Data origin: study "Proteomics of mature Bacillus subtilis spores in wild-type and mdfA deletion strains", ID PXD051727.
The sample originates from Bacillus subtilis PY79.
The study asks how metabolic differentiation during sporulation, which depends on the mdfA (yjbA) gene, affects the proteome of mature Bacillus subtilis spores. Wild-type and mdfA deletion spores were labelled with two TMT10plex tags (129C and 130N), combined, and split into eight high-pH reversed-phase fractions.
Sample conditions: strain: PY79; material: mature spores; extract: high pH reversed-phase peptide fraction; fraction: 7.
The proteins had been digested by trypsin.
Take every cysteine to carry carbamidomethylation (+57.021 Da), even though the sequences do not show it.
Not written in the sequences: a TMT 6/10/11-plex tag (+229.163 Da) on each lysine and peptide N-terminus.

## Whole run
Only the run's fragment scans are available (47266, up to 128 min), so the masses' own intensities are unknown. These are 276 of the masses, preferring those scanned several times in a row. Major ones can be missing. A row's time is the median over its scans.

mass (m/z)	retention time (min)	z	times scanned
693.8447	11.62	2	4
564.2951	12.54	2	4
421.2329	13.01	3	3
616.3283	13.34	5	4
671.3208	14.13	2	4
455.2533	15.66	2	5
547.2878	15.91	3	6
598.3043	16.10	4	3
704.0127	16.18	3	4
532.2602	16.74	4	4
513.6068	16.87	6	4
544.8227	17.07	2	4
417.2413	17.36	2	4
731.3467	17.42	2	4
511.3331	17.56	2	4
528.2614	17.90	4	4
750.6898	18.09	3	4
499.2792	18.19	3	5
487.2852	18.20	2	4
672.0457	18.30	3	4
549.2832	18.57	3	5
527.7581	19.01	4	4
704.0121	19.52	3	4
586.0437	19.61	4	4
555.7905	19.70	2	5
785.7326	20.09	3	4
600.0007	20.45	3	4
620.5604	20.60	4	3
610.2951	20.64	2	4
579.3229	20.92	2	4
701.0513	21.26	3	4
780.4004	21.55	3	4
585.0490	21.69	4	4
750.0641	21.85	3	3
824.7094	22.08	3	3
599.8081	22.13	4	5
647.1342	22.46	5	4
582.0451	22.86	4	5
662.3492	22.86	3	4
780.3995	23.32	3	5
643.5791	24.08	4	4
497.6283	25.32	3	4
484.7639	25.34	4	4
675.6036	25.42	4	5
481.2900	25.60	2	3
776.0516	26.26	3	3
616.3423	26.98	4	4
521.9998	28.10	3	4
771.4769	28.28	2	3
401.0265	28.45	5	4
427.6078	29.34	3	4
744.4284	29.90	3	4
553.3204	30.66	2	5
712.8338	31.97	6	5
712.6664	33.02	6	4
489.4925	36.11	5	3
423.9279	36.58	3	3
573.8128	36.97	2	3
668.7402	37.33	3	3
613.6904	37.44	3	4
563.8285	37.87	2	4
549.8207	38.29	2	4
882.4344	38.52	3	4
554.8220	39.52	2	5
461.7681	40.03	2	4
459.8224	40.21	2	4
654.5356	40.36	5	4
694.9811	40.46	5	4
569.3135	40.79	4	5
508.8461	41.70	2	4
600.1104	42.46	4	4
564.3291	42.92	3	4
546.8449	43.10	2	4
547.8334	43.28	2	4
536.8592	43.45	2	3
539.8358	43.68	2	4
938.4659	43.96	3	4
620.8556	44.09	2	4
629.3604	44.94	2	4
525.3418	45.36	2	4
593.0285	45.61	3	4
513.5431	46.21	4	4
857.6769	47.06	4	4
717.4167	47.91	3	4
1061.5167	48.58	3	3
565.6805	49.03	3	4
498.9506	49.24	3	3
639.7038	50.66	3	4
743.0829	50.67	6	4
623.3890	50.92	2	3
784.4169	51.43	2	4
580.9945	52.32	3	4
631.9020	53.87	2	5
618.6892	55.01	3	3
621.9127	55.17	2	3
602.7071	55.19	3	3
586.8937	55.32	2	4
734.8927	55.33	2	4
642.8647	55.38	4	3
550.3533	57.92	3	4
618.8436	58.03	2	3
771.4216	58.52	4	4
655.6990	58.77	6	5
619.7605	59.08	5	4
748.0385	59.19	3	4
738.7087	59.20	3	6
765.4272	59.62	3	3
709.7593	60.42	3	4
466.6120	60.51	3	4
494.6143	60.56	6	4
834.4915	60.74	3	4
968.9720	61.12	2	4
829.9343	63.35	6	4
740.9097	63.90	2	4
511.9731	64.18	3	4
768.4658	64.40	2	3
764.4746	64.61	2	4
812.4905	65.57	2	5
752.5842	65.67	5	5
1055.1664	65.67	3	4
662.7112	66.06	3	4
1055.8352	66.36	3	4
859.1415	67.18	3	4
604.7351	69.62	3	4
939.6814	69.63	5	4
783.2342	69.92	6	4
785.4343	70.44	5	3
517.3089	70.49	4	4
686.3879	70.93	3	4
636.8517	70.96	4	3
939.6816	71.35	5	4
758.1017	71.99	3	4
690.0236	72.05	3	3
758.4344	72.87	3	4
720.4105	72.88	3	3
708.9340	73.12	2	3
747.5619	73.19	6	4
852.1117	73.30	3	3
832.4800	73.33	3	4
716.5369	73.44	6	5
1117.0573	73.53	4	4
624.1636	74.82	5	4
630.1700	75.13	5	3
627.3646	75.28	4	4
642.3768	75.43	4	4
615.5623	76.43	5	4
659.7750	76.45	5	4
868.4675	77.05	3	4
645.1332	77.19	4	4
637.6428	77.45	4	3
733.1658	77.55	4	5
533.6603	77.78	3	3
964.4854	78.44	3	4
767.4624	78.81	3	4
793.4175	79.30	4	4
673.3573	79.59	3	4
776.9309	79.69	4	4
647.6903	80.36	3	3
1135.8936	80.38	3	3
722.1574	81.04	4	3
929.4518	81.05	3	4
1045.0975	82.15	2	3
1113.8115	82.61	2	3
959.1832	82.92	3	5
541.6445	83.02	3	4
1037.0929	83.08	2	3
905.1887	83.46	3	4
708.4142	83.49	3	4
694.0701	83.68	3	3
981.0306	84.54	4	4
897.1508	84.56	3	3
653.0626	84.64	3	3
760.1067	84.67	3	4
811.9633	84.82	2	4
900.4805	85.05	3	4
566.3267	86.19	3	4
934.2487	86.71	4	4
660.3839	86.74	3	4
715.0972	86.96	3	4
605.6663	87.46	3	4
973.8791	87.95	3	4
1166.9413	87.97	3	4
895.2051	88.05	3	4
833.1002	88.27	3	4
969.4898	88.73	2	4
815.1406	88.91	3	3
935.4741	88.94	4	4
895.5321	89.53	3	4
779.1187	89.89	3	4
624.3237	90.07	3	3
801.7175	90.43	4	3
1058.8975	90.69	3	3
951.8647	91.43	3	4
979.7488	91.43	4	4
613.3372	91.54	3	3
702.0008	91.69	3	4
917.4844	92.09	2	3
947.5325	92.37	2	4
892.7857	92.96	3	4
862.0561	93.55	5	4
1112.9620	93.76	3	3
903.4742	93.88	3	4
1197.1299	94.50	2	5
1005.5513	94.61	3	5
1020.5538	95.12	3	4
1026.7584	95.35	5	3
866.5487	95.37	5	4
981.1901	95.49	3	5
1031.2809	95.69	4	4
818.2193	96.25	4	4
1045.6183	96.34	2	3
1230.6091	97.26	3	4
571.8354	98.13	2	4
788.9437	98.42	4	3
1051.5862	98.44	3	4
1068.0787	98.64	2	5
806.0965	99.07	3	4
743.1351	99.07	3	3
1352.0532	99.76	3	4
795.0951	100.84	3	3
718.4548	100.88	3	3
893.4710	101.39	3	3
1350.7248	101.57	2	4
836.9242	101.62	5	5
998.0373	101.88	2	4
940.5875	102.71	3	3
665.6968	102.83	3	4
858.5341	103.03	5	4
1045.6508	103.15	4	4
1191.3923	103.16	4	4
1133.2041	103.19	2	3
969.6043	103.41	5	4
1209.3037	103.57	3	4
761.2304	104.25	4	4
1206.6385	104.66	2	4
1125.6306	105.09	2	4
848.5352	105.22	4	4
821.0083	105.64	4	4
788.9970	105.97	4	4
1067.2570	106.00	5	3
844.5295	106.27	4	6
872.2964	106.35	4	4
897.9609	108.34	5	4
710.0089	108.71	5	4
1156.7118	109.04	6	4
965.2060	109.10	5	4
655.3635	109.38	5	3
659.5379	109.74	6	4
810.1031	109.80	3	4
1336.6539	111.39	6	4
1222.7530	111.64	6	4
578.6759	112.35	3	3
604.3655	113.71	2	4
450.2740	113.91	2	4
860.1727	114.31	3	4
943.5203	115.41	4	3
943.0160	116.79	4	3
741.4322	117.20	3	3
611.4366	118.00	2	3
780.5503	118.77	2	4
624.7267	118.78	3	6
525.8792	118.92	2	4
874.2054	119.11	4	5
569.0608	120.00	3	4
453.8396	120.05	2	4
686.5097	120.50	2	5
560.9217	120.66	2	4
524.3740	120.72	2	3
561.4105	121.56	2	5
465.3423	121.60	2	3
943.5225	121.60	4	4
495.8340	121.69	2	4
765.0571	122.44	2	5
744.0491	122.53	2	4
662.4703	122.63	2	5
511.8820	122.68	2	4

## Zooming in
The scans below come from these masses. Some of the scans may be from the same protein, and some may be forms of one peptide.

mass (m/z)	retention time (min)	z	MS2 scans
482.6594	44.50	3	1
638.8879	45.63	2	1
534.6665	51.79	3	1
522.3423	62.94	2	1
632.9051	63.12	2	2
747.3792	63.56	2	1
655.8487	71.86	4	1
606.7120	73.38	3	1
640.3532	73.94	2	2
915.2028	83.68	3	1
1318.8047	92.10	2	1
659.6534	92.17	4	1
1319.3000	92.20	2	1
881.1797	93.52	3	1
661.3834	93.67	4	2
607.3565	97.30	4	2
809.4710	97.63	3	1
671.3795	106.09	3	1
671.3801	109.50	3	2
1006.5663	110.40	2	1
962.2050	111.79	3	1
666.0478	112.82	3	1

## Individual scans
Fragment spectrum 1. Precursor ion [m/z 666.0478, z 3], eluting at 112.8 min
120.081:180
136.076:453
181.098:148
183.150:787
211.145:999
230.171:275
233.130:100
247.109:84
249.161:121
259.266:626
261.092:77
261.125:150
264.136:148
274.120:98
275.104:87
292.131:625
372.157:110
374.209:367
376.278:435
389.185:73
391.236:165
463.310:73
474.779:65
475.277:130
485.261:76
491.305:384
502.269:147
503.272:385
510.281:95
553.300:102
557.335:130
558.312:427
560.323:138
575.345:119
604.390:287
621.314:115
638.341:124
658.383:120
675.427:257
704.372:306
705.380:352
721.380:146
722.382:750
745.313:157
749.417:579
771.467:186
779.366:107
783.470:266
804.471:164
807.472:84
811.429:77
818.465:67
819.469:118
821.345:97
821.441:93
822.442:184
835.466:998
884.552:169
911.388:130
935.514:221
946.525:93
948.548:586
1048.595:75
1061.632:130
Proposed peptide: IMTM(+15.99)LLIMEALDK
Estimated confidence: 95%
From: D-alanyl-D-alanine carboxypeptidase DacF (dacF, P38422)
Ion assignments:
mz,ion
230.171,tag ion
376.278,y1
491.305,y2
557.335,b3-H2O
575.345,b3
604.390,y3
658.383,b4-CH4SO
675.427,y4
704.372,b4-H2O
722.382,b4
771.467,b5-CH4SO
804.471,y5
807.472,a5
835.466,b5
884.552,b6-CH4SO
935.514,y6
948.548,b6
1048.595,y7
1061.632,b7

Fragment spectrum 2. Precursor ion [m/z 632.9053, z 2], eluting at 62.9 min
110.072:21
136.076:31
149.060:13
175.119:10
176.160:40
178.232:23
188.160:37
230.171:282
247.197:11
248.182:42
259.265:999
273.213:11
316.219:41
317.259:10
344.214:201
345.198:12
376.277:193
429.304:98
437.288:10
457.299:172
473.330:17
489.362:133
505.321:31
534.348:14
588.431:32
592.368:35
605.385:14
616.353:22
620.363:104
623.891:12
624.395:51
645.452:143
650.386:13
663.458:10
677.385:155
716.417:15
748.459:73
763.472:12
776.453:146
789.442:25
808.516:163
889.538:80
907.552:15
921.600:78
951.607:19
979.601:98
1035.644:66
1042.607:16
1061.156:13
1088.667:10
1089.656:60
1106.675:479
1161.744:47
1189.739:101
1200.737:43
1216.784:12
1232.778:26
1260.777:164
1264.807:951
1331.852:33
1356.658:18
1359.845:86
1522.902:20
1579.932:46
Proposed peptide: NLYGVLK
Estimated confidence: 90%
Also possible: NIYGVIK - 10%
Mass alone cannot separate the I and L versions.
From: Uncharacterized protein YtbQ (ytbQ, P53560)
Ion assignments (best match):
mz,ion
136.076,Y immonium
230.171,tag ion
316.219,a1
344.214,b1
376.277,y1
429.304,a2
457.299,b2
489.362,y2
588.431,y3
592.368,a3
620.363,b3
624.395,p-NH3++
645.452,y4
677.385,b4
748.459,a5
776.453,b5
808.516,y5
889.538,b6
921.600,y6
1264.807,p

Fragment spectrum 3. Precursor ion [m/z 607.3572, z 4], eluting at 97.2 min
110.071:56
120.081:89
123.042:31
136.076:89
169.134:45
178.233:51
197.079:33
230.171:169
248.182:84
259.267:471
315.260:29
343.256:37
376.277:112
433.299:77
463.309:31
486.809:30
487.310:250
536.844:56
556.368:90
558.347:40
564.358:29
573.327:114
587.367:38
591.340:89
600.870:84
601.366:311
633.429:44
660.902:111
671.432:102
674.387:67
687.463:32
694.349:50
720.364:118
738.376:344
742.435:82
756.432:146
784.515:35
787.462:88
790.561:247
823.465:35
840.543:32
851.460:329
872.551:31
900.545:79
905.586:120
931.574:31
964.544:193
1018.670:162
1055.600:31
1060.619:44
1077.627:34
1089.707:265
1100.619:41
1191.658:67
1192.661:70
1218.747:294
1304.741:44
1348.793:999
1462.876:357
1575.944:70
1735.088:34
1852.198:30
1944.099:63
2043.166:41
Proposed peptide: IM(+15.99)TM(+15.99)LLIMEALDKGK
Estimated confidence: 99%
From: D-alanyl-D-alanine carboxypeptidase DacF (dacF, P38422)
Ion assignments:
mz,ion
230.171,tag ion
315.260,a1
343.256,b1
376.277,y1
433.299,y2
536.844,y6-NH3++
573.327,b3-H2O
591.340,b3
600.870,y7-H2O++
601.366,y7-NH3++
720.364,b4-H2O
738.376,b4
787.462,b5-CH4SO
790.561,y3
823.465,a5
851.460,b5
900.545,b6-CH4SO
905.586,y4
964.544,b6
1018.670,y5
1077.627,b7
1089.707,y6
1218.747,y7
1462.876,y9

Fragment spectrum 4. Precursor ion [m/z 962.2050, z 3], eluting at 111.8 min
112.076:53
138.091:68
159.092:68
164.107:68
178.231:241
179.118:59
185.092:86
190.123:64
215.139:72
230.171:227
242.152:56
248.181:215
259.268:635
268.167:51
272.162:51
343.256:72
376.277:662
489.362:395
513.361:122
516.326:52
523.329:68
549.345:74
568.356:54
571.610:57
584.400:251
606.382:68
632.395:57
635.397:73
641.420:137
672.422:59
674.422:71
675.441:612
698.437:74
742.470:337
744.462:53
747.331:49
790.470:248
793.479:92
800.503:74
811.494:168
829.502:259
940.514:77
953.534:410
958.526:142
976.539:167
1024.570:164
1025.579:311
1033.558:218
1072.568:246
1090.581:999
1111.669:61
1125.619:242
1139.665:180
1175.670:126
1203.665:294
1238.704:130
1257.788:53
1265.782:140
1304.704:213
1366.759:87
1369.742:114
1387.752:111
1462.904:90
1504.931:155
Proposed peptide: IGLAGTSM(+15.99)GGITTLGALTAYDWIK
Estimated confidence: 99%
From: Putative esterase YitV (yitV, P70948)
Ion assignments:
mz,ion
159.092,W immonium
215.139,internal-IT
230.171,tag ion
242.152,internal-GLA
272.162,internal-GIT
343.256,b1
376.277,y1
489.362,y2
513.361,b3
584.400,b4
641.420,b5
675.441,y3
742.470,b6
790.470,y4
811.494,b7-H2O
829.502,b7
953.534,y5
958.526,b8-H2O
976.539,b8
1024.570,y6
1033.558,b9
1072.568,b10-H2O
1090.581,b10
1125.619,y7
1139.665,b11-CH4SO
1175.670,a11
1203.665,b11
1238.704,y8
1304.704,b12
1366.759,y10
1387.752,b13-H2O

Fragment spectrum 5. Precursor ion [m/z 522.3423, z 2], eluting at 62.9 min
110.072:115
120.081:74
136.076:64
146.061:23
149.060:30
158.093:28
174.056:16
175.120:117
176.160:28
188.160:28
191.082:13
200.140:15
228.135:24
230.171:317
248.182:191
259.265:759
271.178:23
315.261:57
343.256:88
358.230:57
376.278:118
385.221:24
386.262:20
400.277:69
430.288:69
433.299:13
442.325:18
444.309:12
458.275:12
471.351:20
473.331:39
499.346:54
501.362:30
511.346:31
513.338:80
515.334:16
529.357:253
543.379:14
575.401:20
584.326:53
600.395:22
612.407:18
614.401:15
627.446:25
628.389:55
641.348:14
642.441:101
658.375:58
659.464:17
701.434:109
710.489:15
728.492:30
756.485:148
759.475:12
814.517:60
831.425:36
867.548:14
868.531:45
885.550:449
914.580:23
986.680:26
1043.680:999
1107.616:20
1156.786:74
Proposed peptide: LSVINLR
Estimated confidence: 98%
From: Uncharacterized protein YtbQ (ytbQ, P53560)
Ion assignments:
mz,ion
158.093,y1-NH3
175.120,y1
230.171,tag ion
271.178,y2-NH3
315.261,a1
343.256,b1
385.221,y3-NH3
430.288,b2
501.362,a3
511.346,b3-H2O
513.338,p-H2O++
515.334,y4
529.357,b3
614.401,y5
642.441,b4
701.434,y6
728.492,a5
756.485,b5
1043.680,p

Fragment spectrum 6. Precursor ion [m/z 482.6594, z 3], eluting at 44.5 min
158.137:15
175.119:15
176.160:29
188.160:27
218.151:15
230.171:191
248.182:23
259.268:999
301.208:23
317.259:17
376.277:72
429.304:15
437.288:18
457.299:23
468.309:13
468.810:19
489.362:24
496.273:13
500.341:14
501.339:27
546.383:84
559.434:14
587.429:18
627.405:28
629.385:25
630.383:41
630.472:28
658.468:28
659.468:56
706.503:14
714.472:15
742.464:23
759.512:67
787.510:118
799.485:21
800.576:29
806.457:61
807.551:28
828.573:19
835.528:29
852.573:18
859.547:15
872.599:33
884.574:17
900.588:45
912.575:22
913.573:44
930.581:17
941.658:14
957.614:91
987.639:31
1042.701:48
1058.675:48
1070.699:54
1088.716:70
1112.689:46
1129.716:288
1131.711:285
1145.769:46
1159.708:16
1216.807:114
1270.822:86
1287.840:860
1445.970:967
Proposed peptide: AKELGLK
Estimated confidence: 90%
From: D-alanyl-D-alanine carboxypeptidase DacF (dacF, P38422) (or a close relative)
Ion assignments:
mz,ion
230.171,tag ion
301.208,b1
376.277,y1
489.362,y2
546.383,y3
630.472,a2
658.468,b2
659.468,y4
759.512,a3
787.510,b3
872.599,a4
900.588,b4
957.614,b5
1042.701,a6
1070.699,b6
1145.769,y6
1445.970,p

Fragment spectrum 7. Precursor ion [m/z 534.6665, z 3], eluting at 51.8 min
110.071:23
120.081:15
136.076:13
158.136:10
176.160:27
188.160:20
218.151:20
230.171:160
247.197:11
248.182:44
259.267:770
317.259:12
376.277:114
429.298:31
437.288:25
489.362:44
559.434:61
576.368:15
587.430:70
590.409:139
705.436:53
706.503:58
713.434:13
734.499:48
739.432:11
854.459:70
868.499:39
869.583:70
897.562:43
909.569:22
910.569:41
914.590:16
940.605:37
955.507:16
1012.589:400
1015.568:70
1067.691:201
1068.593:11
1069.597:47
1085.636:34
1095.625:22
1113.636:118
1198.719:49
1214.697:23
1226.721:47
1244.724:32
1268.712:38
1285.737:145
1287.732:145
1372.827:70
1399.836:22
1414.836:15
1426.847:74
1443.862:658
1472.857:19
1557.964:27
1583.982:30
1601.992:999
Proposed peptide: KFYDTIK
Estimated confidence: 99%
From: Putative esterase YitV (yitV, P70948)
Ion assignments:
mz,ion
120.081,F immonium
136.076,Y immonium
230.171,tag ion
376.277,y1
489.362,y2
559.434,a1
587.430,b1
590.409,y3
705.436,y4
706.503,a2
734.499,b2
868.499,y5
897.562,b3
1012.589,b4
1015.568,y6
1085.636,a5
1095.625,b5-H2O
1113.636,b5
1198.719,a6
1226.721,b6
1601.992,p

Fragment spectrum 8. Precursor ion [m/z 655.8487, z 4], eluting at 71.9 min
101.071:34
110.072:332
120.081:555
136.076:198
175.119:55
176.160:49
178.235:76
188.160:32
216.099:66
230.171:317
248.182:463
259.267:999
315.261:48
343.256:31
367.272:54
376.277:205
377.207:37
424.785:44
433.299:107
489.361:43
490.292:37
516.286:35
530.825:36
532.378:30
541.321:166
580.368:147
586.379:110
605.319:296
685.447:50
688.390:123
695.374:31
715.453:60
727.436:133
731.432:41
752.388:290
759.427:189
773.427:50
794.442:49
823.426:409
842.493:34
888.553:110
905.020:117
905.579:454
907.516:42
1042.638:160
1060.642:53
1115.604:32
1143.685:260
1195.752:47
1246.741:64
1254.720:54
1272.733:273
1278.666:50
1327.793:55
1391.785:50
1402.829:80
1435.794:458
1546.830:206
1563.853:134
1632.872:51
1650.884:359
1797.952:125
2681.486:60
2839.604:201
Proposed peptide: M(+15.99)LDFAFSQYETHPLYKR
Estimated confidence: 99%
From: D-alanyl-D-alanine carboxypeptidase DacF (dacF, P38422)
Ion assignments:
mz,ion
101.071,Q immonium
110.072,H immonium
120.081,F immonium
136.076,Y immonium
175.119,y1
216.099,internal-SQ
230.171,tag ion
377.207,b1
490.292,b2
532.378,y2
541.321,b3-CH4SO
605.319,b3
688.390,b4-CH4SO
752.388,b4
759.427,b5-CH4SO
773.427,y10-H2O++
823.426,b5
888.553,y5-NH3
905.579,y5
1042.638,y6
1143.685,y7
1254.720,y8-H2O
1272.733,y8
1435.794,y9
1546.830,y10-NH3
1563.853,y10
1632.872,y11-H2O
1650.884,y11
1797.952,y12

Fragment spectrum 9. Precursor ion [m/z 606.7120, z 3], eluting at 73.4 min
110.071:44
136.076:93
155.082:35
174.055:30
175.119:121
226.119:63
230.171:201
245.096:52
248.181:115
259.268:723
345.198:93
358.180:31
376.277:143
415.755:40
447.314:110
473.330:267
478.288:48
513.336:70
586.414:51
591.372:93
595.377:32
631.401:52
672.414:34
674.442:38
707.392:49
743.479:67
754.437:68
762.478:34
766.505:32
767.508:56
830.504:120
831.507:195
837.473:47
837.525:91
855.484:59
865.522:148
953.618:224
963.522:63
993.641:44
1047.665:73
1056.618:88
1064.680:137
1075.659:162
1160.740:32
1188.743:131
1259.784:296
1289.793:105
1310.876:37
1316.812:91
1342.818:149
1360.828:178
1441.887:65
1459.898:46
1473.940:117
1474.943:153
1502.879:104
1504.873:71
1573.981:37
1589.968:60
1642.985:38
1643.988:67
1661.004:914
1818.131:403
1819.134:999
Proposed peptide: DYKPILATVIAR
Estimated confidence: 99%
From: Cell shape-determining protein MreC (mreC, Q01466)
Ion assignments:
mz,ion
136.076,Y immonium
175.119,y1
230.171,tag ion
345.198,b1
743.479,y7
837.525,a3
865.522,b3
953.618,y9
1047.665,a5
1075.659,b5
1160.740,a6
1188.743,b6
1259.784,b7
1310.876,y10
1342.818,b8-H2O
1360.828,b8
1441.887,b9-H2O
1459.898,b9
1473.940,y11
1474.943,y11 iso1
1818.131,p

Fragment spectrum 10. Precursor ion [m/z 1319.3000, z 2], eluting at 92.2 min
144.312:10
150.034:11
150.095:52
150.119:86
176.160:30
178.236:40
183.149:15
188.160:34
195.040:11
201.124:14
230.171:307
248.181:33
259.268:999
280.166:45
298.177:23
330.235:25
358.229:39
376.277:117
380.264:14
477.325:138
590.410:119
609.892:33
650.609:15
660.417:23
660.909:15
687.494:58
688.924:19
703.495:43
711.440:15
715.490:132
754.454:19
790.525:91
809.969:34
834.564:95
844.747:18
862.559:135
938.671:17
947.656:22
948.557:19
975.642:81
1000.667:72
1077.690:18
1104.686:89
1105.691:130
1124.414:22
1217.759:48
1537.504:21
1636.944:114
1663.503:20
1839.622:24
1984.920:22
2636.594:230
Proposed peptide: QKFIELTTSEPISILTK picked at isotope +2
Estimated confidence: 99%
From: D-alanyl-D-alanine carboxypeptidase DacF (dacF, P38422)
Ion assignments:
mz,ion
230.171,tag ion
280.166,internal-PIS-H2O
298.177,internal-PIS
330.235,a1
358.229,b1
376.277,y1
477.325,y2
590.410,y3
687.494,a2
703.495,y4
715.490,b2
790.525,y5
809.969,b10-NH3++
834.564,a3
862.559,b3
975.642,b4
1000.667,y7
1104.686,b5
1105.691,b5 iso1
1217.759,b6

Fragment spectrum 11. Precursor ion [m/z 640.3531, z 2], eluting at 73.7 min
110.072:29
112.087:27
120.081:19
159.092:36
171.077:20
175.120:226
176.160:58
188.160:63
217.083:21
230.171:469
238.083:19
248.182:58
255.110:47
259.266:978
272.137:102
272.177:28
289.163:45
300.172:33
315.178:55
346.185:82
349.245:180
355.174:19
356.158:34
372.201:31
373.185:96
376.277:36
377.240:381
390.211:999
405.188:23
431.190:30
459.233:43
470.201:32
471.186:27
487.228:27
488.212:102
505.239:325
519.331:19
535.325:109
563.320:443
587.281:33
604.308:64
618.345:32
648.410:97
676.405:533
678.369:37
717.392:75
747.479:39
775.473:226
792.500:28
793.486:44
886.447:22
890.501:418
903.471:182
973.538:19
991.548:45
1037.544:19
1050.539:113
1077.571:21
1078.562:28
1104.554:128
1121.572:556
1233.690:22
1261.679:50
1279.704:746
Proposed peptide: FWLVN(+0.98)TNR
Estimated confidence: 99%
From: D-alanyl-D-alanine carboxypeptidase DacF (dacF, P38422)
Ion assignments:
mz,ion
112.087,R-NH3 immonium
120.081,F immonium
159.092,W immonium
175.120,y1
217.083,internal-N(+0.98)T
230.171,tag ion
272.137,y2-NH3
272.177,internal-WL-CO
289.163,y2
300.172,internal-WL
349.245,a1
372.201,y3-H2O
373.185,y3-NH3
377.240,b1
390.211,y3
487.228,y4-H2O
488.212,y4-NH3
505.239,y4
535.325,a2
563.320,b2
587.281,y5-NH3
604.308,y5
648.410,a3
676.405,b3
717.392,y6
747.479,a4
775.473,b4
886.447,y7-NH3
890.501,b5
903.471,y7
973.538,b6-H2O
991.548,b6
1279.704,p

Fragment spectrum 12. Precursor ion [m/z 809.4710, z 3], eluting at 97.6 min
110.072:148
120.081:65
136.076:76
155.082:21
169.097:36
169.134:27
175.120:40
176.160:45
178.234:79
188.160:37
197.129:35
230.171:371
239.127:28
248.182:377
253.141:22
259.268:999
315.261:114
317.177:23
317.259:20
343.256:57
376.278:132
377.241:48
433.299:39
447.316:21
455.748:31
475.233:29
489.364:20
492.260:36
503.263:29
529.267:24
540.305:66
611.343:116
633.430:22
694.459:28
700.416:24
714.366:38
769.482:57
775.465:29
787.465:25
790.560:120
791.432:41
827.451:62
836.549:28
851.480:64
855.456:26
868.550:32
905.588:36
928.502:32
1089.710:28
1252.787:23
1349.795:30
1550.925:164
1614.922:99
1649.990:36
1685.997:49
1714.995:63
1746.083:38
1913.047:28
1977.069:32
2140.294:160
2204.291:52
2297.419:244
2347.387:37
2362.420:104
Same neutral mass as scan 3, in a different charge state and at about the same time. Recurring here: that scan's b1, y1, y2, y3, y4 and y6.
Proposed peptide: IM(+15.99)TM(+15.99)LLIMEALDKGK
Estimated confidence: 85%
Also possible: another sequence or form - 15%
From: D-alanyl-D-alanine carboxypeptidase DacF (dacF, P38422)
Ion assignments:
mz,ion
230.171,tag ion
315.261,a1
343.256,b1
376.278,y1
433.299,y2
787.465,b5-CH4SO
790.560,y3
905.588,y4
1089.710,y6
1349.795,y8

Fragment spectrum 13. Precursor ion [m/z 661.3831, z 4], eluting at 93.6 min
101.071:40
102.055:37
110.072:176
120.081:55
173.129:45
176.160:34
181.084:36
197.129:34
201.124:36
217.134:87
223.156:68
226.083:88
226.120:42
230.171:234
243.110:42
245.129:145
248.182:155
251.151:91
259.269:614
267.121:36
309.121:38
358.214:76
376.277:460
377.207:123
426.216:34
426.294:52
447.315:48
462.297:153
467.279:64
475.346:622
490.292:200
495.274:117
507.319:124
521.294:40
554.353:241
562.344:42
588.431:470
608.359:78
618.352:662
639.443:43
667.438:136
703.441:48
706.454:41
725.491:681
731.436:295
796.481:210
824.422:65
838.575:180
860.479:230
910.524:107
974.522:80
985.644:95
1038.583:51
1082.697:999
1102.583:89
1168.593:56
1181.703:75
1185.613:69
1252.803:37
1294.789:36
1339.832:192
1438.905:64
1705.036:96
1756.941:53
Proposed peptide: M(+15.99)IQIENQTVSGIPFLHIVK picked at isotope +1
Estimated confidence: 99%
From: Putative esterase YitV (yitV, P70948)
Ion assignments:
mz,ion
101.071,Q immonium
102.055,E immonium
110.072,H immonium
120.081,F immonium
173.129,internal-TV-CO
201.124,internal-TV
217.134,internal-PF-CO
223.156,internal-LH-CO
230.171,tag ion
243.110,internal-NQ
245.129,internal-PF
251.151,internal-LH
358.214,internal-IPF
376.277,y1
377.207,b1
426.294,b2-CH4SO
462.297,a2
475.346,y2
490.292,b2
495.274,internal-PFLH
554.353,b3-CH4SO
588.431,y3
608.359,internal-PFLHI
618.352,b3
667.438,b4-CH4SO
703.441,a4
725.491,y4
731.436,b4
796.481,b5-CH4SO
838.575,y5
860.479,b5
910.524,b6-CH4SO
974.522,b6
985.644,y6
1038.583,b7-CH4SO
1082.697,y7
1102.583,b7
1185.613,b8-H2O
1252.803,y9
1339.832,y10
1438.905,y11

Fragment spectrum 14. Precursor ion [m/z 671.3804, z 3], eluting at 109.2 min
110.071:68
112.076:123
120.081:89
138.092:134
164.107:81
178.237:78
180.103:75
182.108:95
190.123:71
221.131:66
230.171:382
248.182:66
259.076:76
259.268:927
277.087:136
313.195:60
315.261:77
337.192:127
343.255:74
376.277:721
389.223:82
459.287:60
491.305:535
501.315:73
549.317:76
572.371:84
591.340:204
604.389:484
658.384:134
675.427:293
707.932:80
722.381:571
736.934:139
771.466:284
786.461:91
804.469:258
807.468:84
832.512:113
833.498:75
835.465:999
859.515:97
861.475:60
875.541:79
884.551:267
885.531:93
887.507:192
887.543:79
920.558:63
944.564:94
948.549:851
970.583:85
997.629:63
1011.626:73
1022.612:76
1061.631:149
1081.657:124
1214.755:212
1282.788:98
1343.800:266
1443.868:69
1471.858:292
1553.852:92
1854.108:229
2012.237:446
Compared with scan 1, the neutral mass is about 16.00 Da heavier. Shared peaks include scan 1's b5, b6, b7, y1, y2, y3, y4 and y5. Shifted by that mass: scan 1's b3 to 591.340.
Proposed peptide: IM(+15.99)TMLLIM(+15.99)EALDK
Estimated confidence: 99%
From: D-alanyl-D-alanine carboxypeptidase DacF (dacF, P38422)
Ion assignments:
mz,ion
230.171,tag ion
259.076,internal-M(+15.99)E-H2O
277.087,internal-M(+15.99)E
315.261,a1
343.255,b1
376.277,y1
491.305,y2
591.340,b3
604.389,y3
658.384,b4-CH4SO
675.427,y4
722.381,b4
771.466,b5-CH4SO
786.461,y5-H2O
804.469,y5
807.468,a5
835.465,b5
884.551,b6-CH4SO
887.507,y6-CH4SO
920.558,a6
948.549,b6
997.629,b7-CH4SO
1061.631,b7

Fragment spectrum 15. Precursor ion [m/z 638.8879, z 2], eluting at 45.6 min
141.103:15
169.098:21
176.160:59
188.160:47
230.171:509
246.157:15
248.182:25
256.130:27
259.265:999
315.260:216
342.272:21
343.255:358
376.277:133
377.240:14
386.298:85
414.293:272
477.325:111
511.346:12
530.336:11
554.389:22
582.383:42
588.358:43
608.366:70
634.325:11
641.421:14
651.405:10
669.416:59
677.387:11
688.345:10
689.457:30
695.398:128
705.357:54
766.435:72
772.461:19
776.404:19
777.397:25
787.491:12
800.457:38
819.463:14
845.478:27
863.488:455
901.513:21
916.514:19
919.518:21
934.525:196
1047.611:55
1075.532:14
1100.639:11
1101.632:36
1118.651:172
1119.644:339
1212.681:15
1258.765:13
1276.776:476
Proposed peptide: LAPASMTK
Estimated confidence: 99%
From: D-alanyl-D-alanine carboxypeptidase DacF (dacF, P38422)
Ion assignments:
mz,ion
141.103,internal-AP-CO
169.098,internal-AP
230.171,tag ion
256.130,internal-PAS
315.260,a1
343.255,b1
376.277,y1
386.298,a2
414.293,b2
477.325,y2
511.346,b3
554.389,a4
582.383,b4
608.366,y3
641.421,a5
651.405,b5-H2O
669.416,b5
677.387,y4-H2O
695.398,y4
766.435,y5
772.461,a6
800.457,b6
845.478,y6-H2O
863.488,y6
901.513,b7
916.514,y7-H2O
934.525,y7
1276.776,p

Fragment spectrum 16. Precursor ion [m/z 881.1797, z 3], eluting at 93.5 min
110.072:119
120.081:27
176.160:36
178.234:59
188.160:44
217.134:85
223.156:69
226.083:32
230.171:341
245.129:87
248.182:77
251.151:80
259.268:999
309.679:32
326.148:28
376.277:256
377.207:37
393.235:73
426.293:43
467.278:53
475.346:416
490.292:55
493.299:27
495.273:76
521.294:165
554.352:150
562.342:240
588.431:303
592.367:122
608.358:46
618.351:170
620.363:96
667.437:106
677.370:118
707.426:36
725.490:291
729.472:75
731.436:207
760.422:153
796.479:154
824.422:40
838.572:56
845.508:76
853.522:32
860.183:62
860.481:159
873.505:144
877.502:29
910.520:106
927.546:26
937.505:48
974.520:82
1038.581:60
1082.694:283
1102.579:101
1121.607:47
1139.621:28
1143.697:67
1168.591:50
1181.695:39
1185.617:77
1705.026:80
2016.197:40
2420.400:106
Proposed peptide: M(+15.99)IQIENQTVSGIPFLHIVK
Estimated confidence: 99%
From: Putative esterase YitV (yitV, P70948)
Ion assignments:
mz,ion
110.072,H immonium
120.081,F immonium
230.171,tag ion
376.277,y1
377.207,b1
426.293,b2-CH4SO
475.346,y2
490.292,b2
495.273,internal-PFLH
554.352,b3-CH4SO
588.431,y3
608.358,internal-PFLHI
618.351,b3
667.437,b4-CH4SO
707.426,internal-PFLHIV
725.490,y4
731.436,b4
796.479,b5-CH4SO
838.572,y5
860.481,b5
910.520,b6-CH4SO
974.520,b6
1038.581,b7-CH4SO
1082.694,y7
1102.579,b7
1185.617,b8-H2O

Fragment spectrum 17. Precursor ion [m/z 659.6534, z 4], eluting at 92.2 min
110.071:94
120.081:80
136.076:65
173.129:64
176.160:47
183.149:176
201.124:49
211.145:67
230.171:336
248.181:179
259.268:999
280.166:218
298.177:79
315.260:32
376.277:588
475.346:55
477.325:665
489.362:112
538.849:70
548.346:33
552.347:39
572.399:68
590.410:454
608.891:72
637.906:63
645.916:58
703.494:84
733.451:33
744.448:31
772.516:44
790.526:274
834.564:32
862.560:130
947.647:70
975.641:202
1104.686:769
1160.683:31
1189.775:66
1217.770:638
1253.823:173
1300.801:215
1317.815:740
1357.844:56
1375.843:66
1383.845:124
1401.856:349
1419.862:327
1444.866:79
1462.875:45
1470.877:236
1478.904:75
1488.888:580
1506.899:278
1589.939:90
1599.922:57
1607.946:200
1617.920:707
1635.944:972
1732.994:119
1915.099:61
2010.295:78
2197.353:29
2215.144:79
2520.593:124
Proposed peptide: QKFIELTTSEPISILTK
Estimated confidence: 99%
From: D-alanyl-D-alanine carboxypeptidase DacF (dacF, P38422)
Ion assignments:
mz,ion
120.081,F immonium
173.129,internal-IS-CO
183.149,internal-PI-CO
201.124,internal-IS
211.145,internal-PI
230.171,tag ion
280.166,internal-PIS-H2O
298.177,internal-PIS
376.277,y1
477.325,y2
572.399,y3-H2O
590.410,y3
703.494,y4
772.516,y5-H2O
790.526,y5
834.564,a3
862.560,b3
947.647,a4
975.641,b4
1104.686,b5
1189.775,a6
1217.770,b6
1300.801,b7-H2O
1401.856,b8-H2O
1419.862,b8
1478.904,a9
1488.888,b9-H2O
1506.899,b9
1607.946,a10
1617.920,b10-H2O
1635.944,b10
1732.994,b11
1915.099,b13-H2O

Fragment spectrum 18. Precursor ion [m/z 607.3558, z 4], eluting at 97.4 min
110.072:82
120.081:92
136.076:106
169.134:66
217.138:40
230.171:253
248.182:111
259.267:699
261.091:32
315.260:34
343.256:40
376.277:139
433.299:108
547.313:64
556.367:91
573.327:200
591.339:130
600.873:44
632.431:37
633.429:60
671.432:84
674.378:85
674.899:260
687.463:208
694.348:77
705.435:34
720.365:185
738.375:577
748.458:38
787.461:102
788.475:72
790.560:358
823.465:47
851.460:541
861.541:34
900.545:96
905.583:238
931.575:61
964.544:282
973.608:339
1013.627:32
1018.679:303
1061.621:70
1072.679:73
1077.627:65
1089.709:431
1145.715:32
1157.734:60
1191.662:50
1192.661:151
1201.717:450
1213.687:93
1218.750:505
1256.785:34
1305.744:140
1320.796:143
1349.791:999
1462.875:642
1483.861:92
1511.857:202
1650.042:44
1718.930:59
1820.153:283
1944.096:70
Same neutral mass as scan 12, at another charge and at about the same time. Shared peaks include scan 12's b1, y1, y2, y3, y4, y6 and y8.
Proposed peptide: IM(+15.99)TM(+15.99)LLIMEALDKGK
Estimated confidence: 99%
From: D-alanyl-D-alanine carboxypeptidase DacF (dacF, P38422)
Ion assignments:
mz,ion
230.171,tag ion
261.091,internal-ME
315.260,a1
343.256,b1
376.277,y1
433.299,y2
573.327,b3-H2O
591.339,b3
600.873,y7-H2O++
674.378,b4-CH4SO
720.365,b4-H2O
738.375,b4
787.461,b5-CH4SO
790.560,y3
823.465,a5
851.460,b5
900.545,b6-CH4SO
905.583,y4
964.544,b6
1013.627,b7-CH4SO
1018.679,y5
1072.679,y6-NH3
1077.627,b7
1089.709,y6
1201.717,y7-NH3
1218.750,y7
1349.791,y8
1462.875,y9

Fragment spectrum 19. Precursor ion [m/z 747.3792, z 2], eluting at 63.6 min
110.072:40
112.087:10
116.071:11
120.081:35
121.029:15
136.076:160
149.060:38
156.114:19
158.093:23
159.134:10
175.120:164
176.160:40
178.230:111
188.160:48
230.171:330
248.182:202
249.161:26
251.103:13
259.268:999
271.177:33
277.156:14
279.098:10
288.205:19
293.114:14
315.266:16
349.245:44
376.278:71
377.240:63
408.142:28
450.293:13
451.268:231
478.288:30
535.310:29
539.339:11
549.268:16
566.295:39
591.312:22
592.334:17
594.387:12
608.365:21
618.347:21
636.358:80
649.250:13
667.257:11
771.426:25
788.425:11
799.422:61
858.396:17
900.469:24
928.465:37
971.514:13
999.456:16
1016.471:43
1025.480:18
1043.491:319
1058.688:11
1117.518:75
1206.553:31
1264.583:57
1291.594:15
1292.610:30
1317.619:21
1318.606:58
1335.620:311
Proposed peptide: FTGTYEDYLR
Estimated confidence: 99%
From: D-alanyl-D-alanine carboxypeptidase DacF (dacF, P38422)
Ion assignments:
mz,ion
112.087,R-NH3 immonium
120.081,F immonium
136.076,Y immonium
158.093,y1-NH3
175.120,y1
230.171,tag ion
271.177,y2-NH3
288.205,y2
349.245,a1
377.240,b1
408.142,internal-YED
450.293,a2
451.268,y3
478.288,b2
535.310,b3
549.268,y4-NH3
566.295,y4
608.365,a4
618.347,b4-H2O
636.358,b4
771.426,a5
799.422,b5
858.396,y6
900.469,a6
928.465,b6
1016.471,y8
1025.480,b7-H2O
1043.491,b7
1117.518,y9
1206.553,b8

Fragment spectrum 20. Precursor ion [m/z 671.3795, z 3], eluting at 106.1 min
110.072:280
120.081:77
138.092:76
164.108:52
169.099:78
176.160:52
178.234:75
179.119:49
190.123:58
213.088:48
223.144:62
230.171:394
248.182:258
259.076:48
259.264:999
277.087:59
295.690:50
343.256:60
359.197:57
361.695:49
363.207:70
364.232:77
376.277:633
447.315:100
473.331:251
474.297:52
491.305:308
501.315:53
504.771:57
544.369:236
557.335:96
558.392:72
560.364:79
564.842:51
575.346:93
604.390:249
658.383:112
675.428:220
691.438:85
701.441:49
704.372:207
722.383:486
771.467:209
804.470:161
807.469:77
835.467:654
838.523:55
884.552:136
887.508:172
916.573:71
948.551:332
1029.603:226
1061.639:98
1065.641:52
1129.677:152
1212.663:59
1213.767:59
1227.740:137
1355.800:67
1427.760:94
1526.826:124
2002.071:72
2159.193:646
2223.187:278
Same precursor as scan 14, but 3 min earlier. A modification may sit on another residue here, which would move the fragments between the two sites. The peaks in common include scan 14's b5, b6, b7, y1, y2, y3, y4 and y5.
Proposed peptide: IMTM(+15.99)LLIM(+15.99)EALDK
Estimated confidence: 99%
From: D-alanyl-D-alanine carboxypeptidase DacF (dacF, P38422)
Ion assignments:
mz,ion
230.171,tag ion
343.256,b1
376.277,y1
474.297,b2
491.305,y2
557.335,b3-H2O
575.346,b3
604.390,y3
658.383,b4-CH4SO
675.428,y4
704.372,b4-H2O
722.383,b4
771.467,b5-CH4SO
804.470,y5
807.469,a5
835.467,b5
884.552,b6-CH4SO
887.508,y6-CH4SO
948.551,b6
1061.639,b7

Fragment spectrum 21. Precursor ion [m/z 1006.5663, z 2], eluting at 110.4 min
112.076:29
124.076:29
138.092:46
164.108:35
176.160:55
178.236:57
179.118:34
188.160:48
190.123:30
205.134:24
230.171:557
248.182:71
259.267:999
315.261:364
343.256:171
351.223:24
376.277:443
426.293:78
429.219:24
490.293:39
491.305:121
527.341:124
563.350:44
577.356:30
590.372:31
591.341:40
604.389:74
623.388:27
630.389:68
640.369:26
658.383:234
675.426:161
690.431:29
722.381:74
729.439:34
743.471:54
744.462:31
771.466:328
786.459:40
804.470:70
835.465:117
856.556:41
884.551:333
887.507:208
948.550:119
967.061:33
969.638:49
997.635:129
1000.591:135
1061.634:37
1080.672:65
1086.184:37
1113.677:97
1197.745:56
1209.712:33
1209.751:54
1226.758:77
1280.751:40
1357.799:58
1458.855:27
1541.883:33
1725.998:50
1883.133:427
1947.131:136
Same neutral mass as scan 14, in a different charge state. Shared peaks include that scan's b5, b6, b7, y1, y2, y3, y4 and y5.
Proposed peptide: IM(+15.99)TMLLIM(+15.99)EALDK
Estimated confidence: 98%
From: D-alanyl-D-alanine carboxypeptidase DacF (dacF, P38422)
Ion assignments:
mz,ion
230.171,tag ion
315.261,a1
343.256,b1
376.277,y1
426.293,b2-CH4SO
490.293,b2
491.305,y2
527.341,b3-CH4SO
563.350,a3
591.341,b3
604.389,y3
658.383,b4-CH4SO
675.426,y4
722.381,b4
771.466,b5-CH4SO
786.459,y5-H2O
804.470,y5
835.465,b5
884.551,b6-CH4SO
887.507,y6-CH4SO
948.550,b6
997.635,b7-CH4SO
1000.591,y7-CH4SO
1061.634,b7
1113.677,y8-CH4SO
1226.758,y9-CH4SO
1357.799,y10-CH4SO
1458.855,y11-CH4SO

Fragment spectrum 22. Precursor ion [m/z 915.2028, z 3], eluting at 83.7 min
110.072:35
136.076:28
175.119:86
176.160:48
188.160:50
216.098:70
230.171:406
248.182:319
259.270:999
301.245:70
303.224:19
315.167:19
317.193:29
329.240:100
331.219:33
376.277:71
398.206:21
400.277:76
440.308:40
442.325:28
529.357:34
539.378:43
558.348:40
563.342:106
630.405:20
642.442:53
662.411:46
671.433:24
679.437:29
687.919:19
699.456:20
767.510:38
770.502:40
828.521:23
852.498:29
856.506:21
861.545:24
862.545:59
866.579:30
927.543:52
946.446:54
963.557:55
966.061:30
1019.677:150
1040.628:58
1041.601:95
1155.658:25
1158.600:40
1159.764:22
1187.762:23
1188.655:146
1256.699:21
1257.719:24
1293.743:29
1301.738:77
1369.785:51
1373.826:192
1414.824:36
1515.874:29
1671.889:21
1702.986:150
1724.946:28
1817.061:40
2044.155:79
Proposed peptide: VAYVKPAADLTDLNNVIVVNR picked at isotope +1
Estimated confidence: 99%
From: Cell shape-determining protein MreC (mreC, Q01466)
Ion assignments:
mz,ion
136.076,Y immonium
175.119,y1
230.171,tag ion
301.245,a1
329.240,b1
400.277,b2
563.342,b3
662.411,b4
699.456,y6
927.543,y8
1019.677,b5
1040.628,y9
1155.658,y10
1159.764,a7
1187.762,b7
1256.699,y11
1369.785,y12
1373.826,b9
1702.986,b12
2044.155,b15

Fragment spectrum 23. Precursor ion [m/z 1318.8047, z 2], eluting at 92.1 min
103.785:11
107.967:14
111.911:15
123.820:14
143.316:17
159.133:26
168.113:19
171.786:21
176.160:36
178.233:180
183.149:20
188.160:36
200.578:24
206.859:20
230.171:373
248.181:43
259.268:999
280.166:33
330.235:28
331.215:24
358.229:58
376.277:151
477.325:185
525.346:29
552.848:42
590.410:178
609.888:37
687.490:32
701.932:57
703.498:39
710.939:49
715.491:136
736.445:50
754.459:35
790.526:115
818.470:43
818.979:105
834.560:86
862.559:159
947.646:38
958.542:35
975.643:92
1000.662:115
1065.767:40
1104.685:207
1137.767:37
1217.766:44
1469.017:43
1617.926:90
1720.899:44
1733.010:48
Proposed peptide: QKFIELTTSEPISILTK picked at isotope +1
Estimated confidence: 99%
From: D-alanyl-D-alanine carboxypeptidase DacF (dacF, P38422)
Ion assignments:
mz,ion
230.171,tag ion
330.235,a1
358.229,b1
376.277,y1
477.325,y2
590.410,y3
687.490,a2
703.498,y4
715.491,b2
790.526,y5
818.470,b10++
818.979,b10++ iso1
834.560,a3
862.559,b3
947.646,a4
958.542,b13-NH3++
975.643,b4
1000.662,y7
1104.685,b5
1217.766,b6
1617.926,b10-H2O
1733.010,b11

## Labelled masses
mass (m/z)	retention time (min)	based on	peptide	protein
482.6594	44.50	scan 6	AKELGLK	dacF (or a close relative)
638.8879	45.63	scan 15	LAPASMTK	dacF
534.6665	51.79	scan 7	KFYDTIK	yitV
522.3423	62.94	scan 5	LSVINLR	ytbQ
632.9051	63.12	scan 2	NLYGVLK	ytbQ
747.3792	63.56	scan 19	FTGTYEDYLR	dacF
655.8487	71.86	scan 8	M(+15.99)LDFAFSQYETHPLYKR	dacF
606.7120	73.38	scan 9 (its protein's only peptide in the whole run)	DYKPILATVIAR	mreC (rests on one peptide)
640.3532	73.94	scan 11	FWLVN(+0.98)TNR	dacF
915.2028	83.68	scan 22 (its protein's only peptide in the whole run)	VAYVKPAADLTDLNNVIVVNR picked at isotope +1	mreC (rests on one peptide)
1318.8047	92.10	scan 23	QKFIELTTSEPISILTK picked at isotope +1	dacF
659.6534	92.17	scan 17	QKFIELTTSEPISILTK	dacF
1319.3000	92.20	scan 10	QKFIELTTSEPISILTK picked at isotope +2	dacF
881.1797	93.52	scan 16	M(+15.99)IQIENQTVSGIPFLHIVK	yitV
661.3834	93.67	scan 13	M(+15.99)IQIENQTVSGIPFLHIVK picked at isotope +1	yitV
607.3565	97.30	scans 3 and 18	IM(+15.99)TM(+15.99)LLIMEALDKGK	dacF
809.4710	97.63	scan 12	IM(+15.99)TM(+15.99)LLIMEALDKGK	dacF
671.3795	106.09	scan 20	IMTM(+15.99)LLIM(+15.99)EALDK	dacF
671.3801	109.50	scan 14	IM(+15.99)TMLLIM(+15.99)EALDK	dacF
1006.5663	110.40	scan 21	IM(+15.99)TMLLIM(+15.99)EALDK	dacF
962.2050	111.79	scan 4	IGLAGTSM(+15.99)GGITTLGALTAYDWIK	yitV
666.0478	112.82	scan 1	IMTM(+15.99)LLIMEALDK	dacF

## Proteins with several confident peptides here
- Scans 1, 3, 6, 8, 10, 11, 12, 14, 15, 17, 18, 19, 20, 21 and 23: 8 peptides of D-alanyl-D-alanine carboxypeptidase DacF (dacF, P38422). These scans cover residues 60-82, 151-157, 195-204, 211-218, 272-288 and 302-318 of its 389 residues. 1 of the peptides could also come from a close relative.
- Scans 2 and 5: 2 peptides of Uncharacterized protein YtbQ (ytbQ, P53560). These scans cover residues 141-147 and 163-169 of its 253 residues.
- Scans 4, 7, 13 and 16: 3 peptides of Putative esterase YitV (yitV, P70948). These scans cover residues 1-19, 110-133 and 211-217 of its 255 residues.
- Scans 9 and 22: 2 peptides of Cell shape-determining protein MreC (mreC, Q01466). These scans cover residues 111-122 and 258-278 of its 290 residues.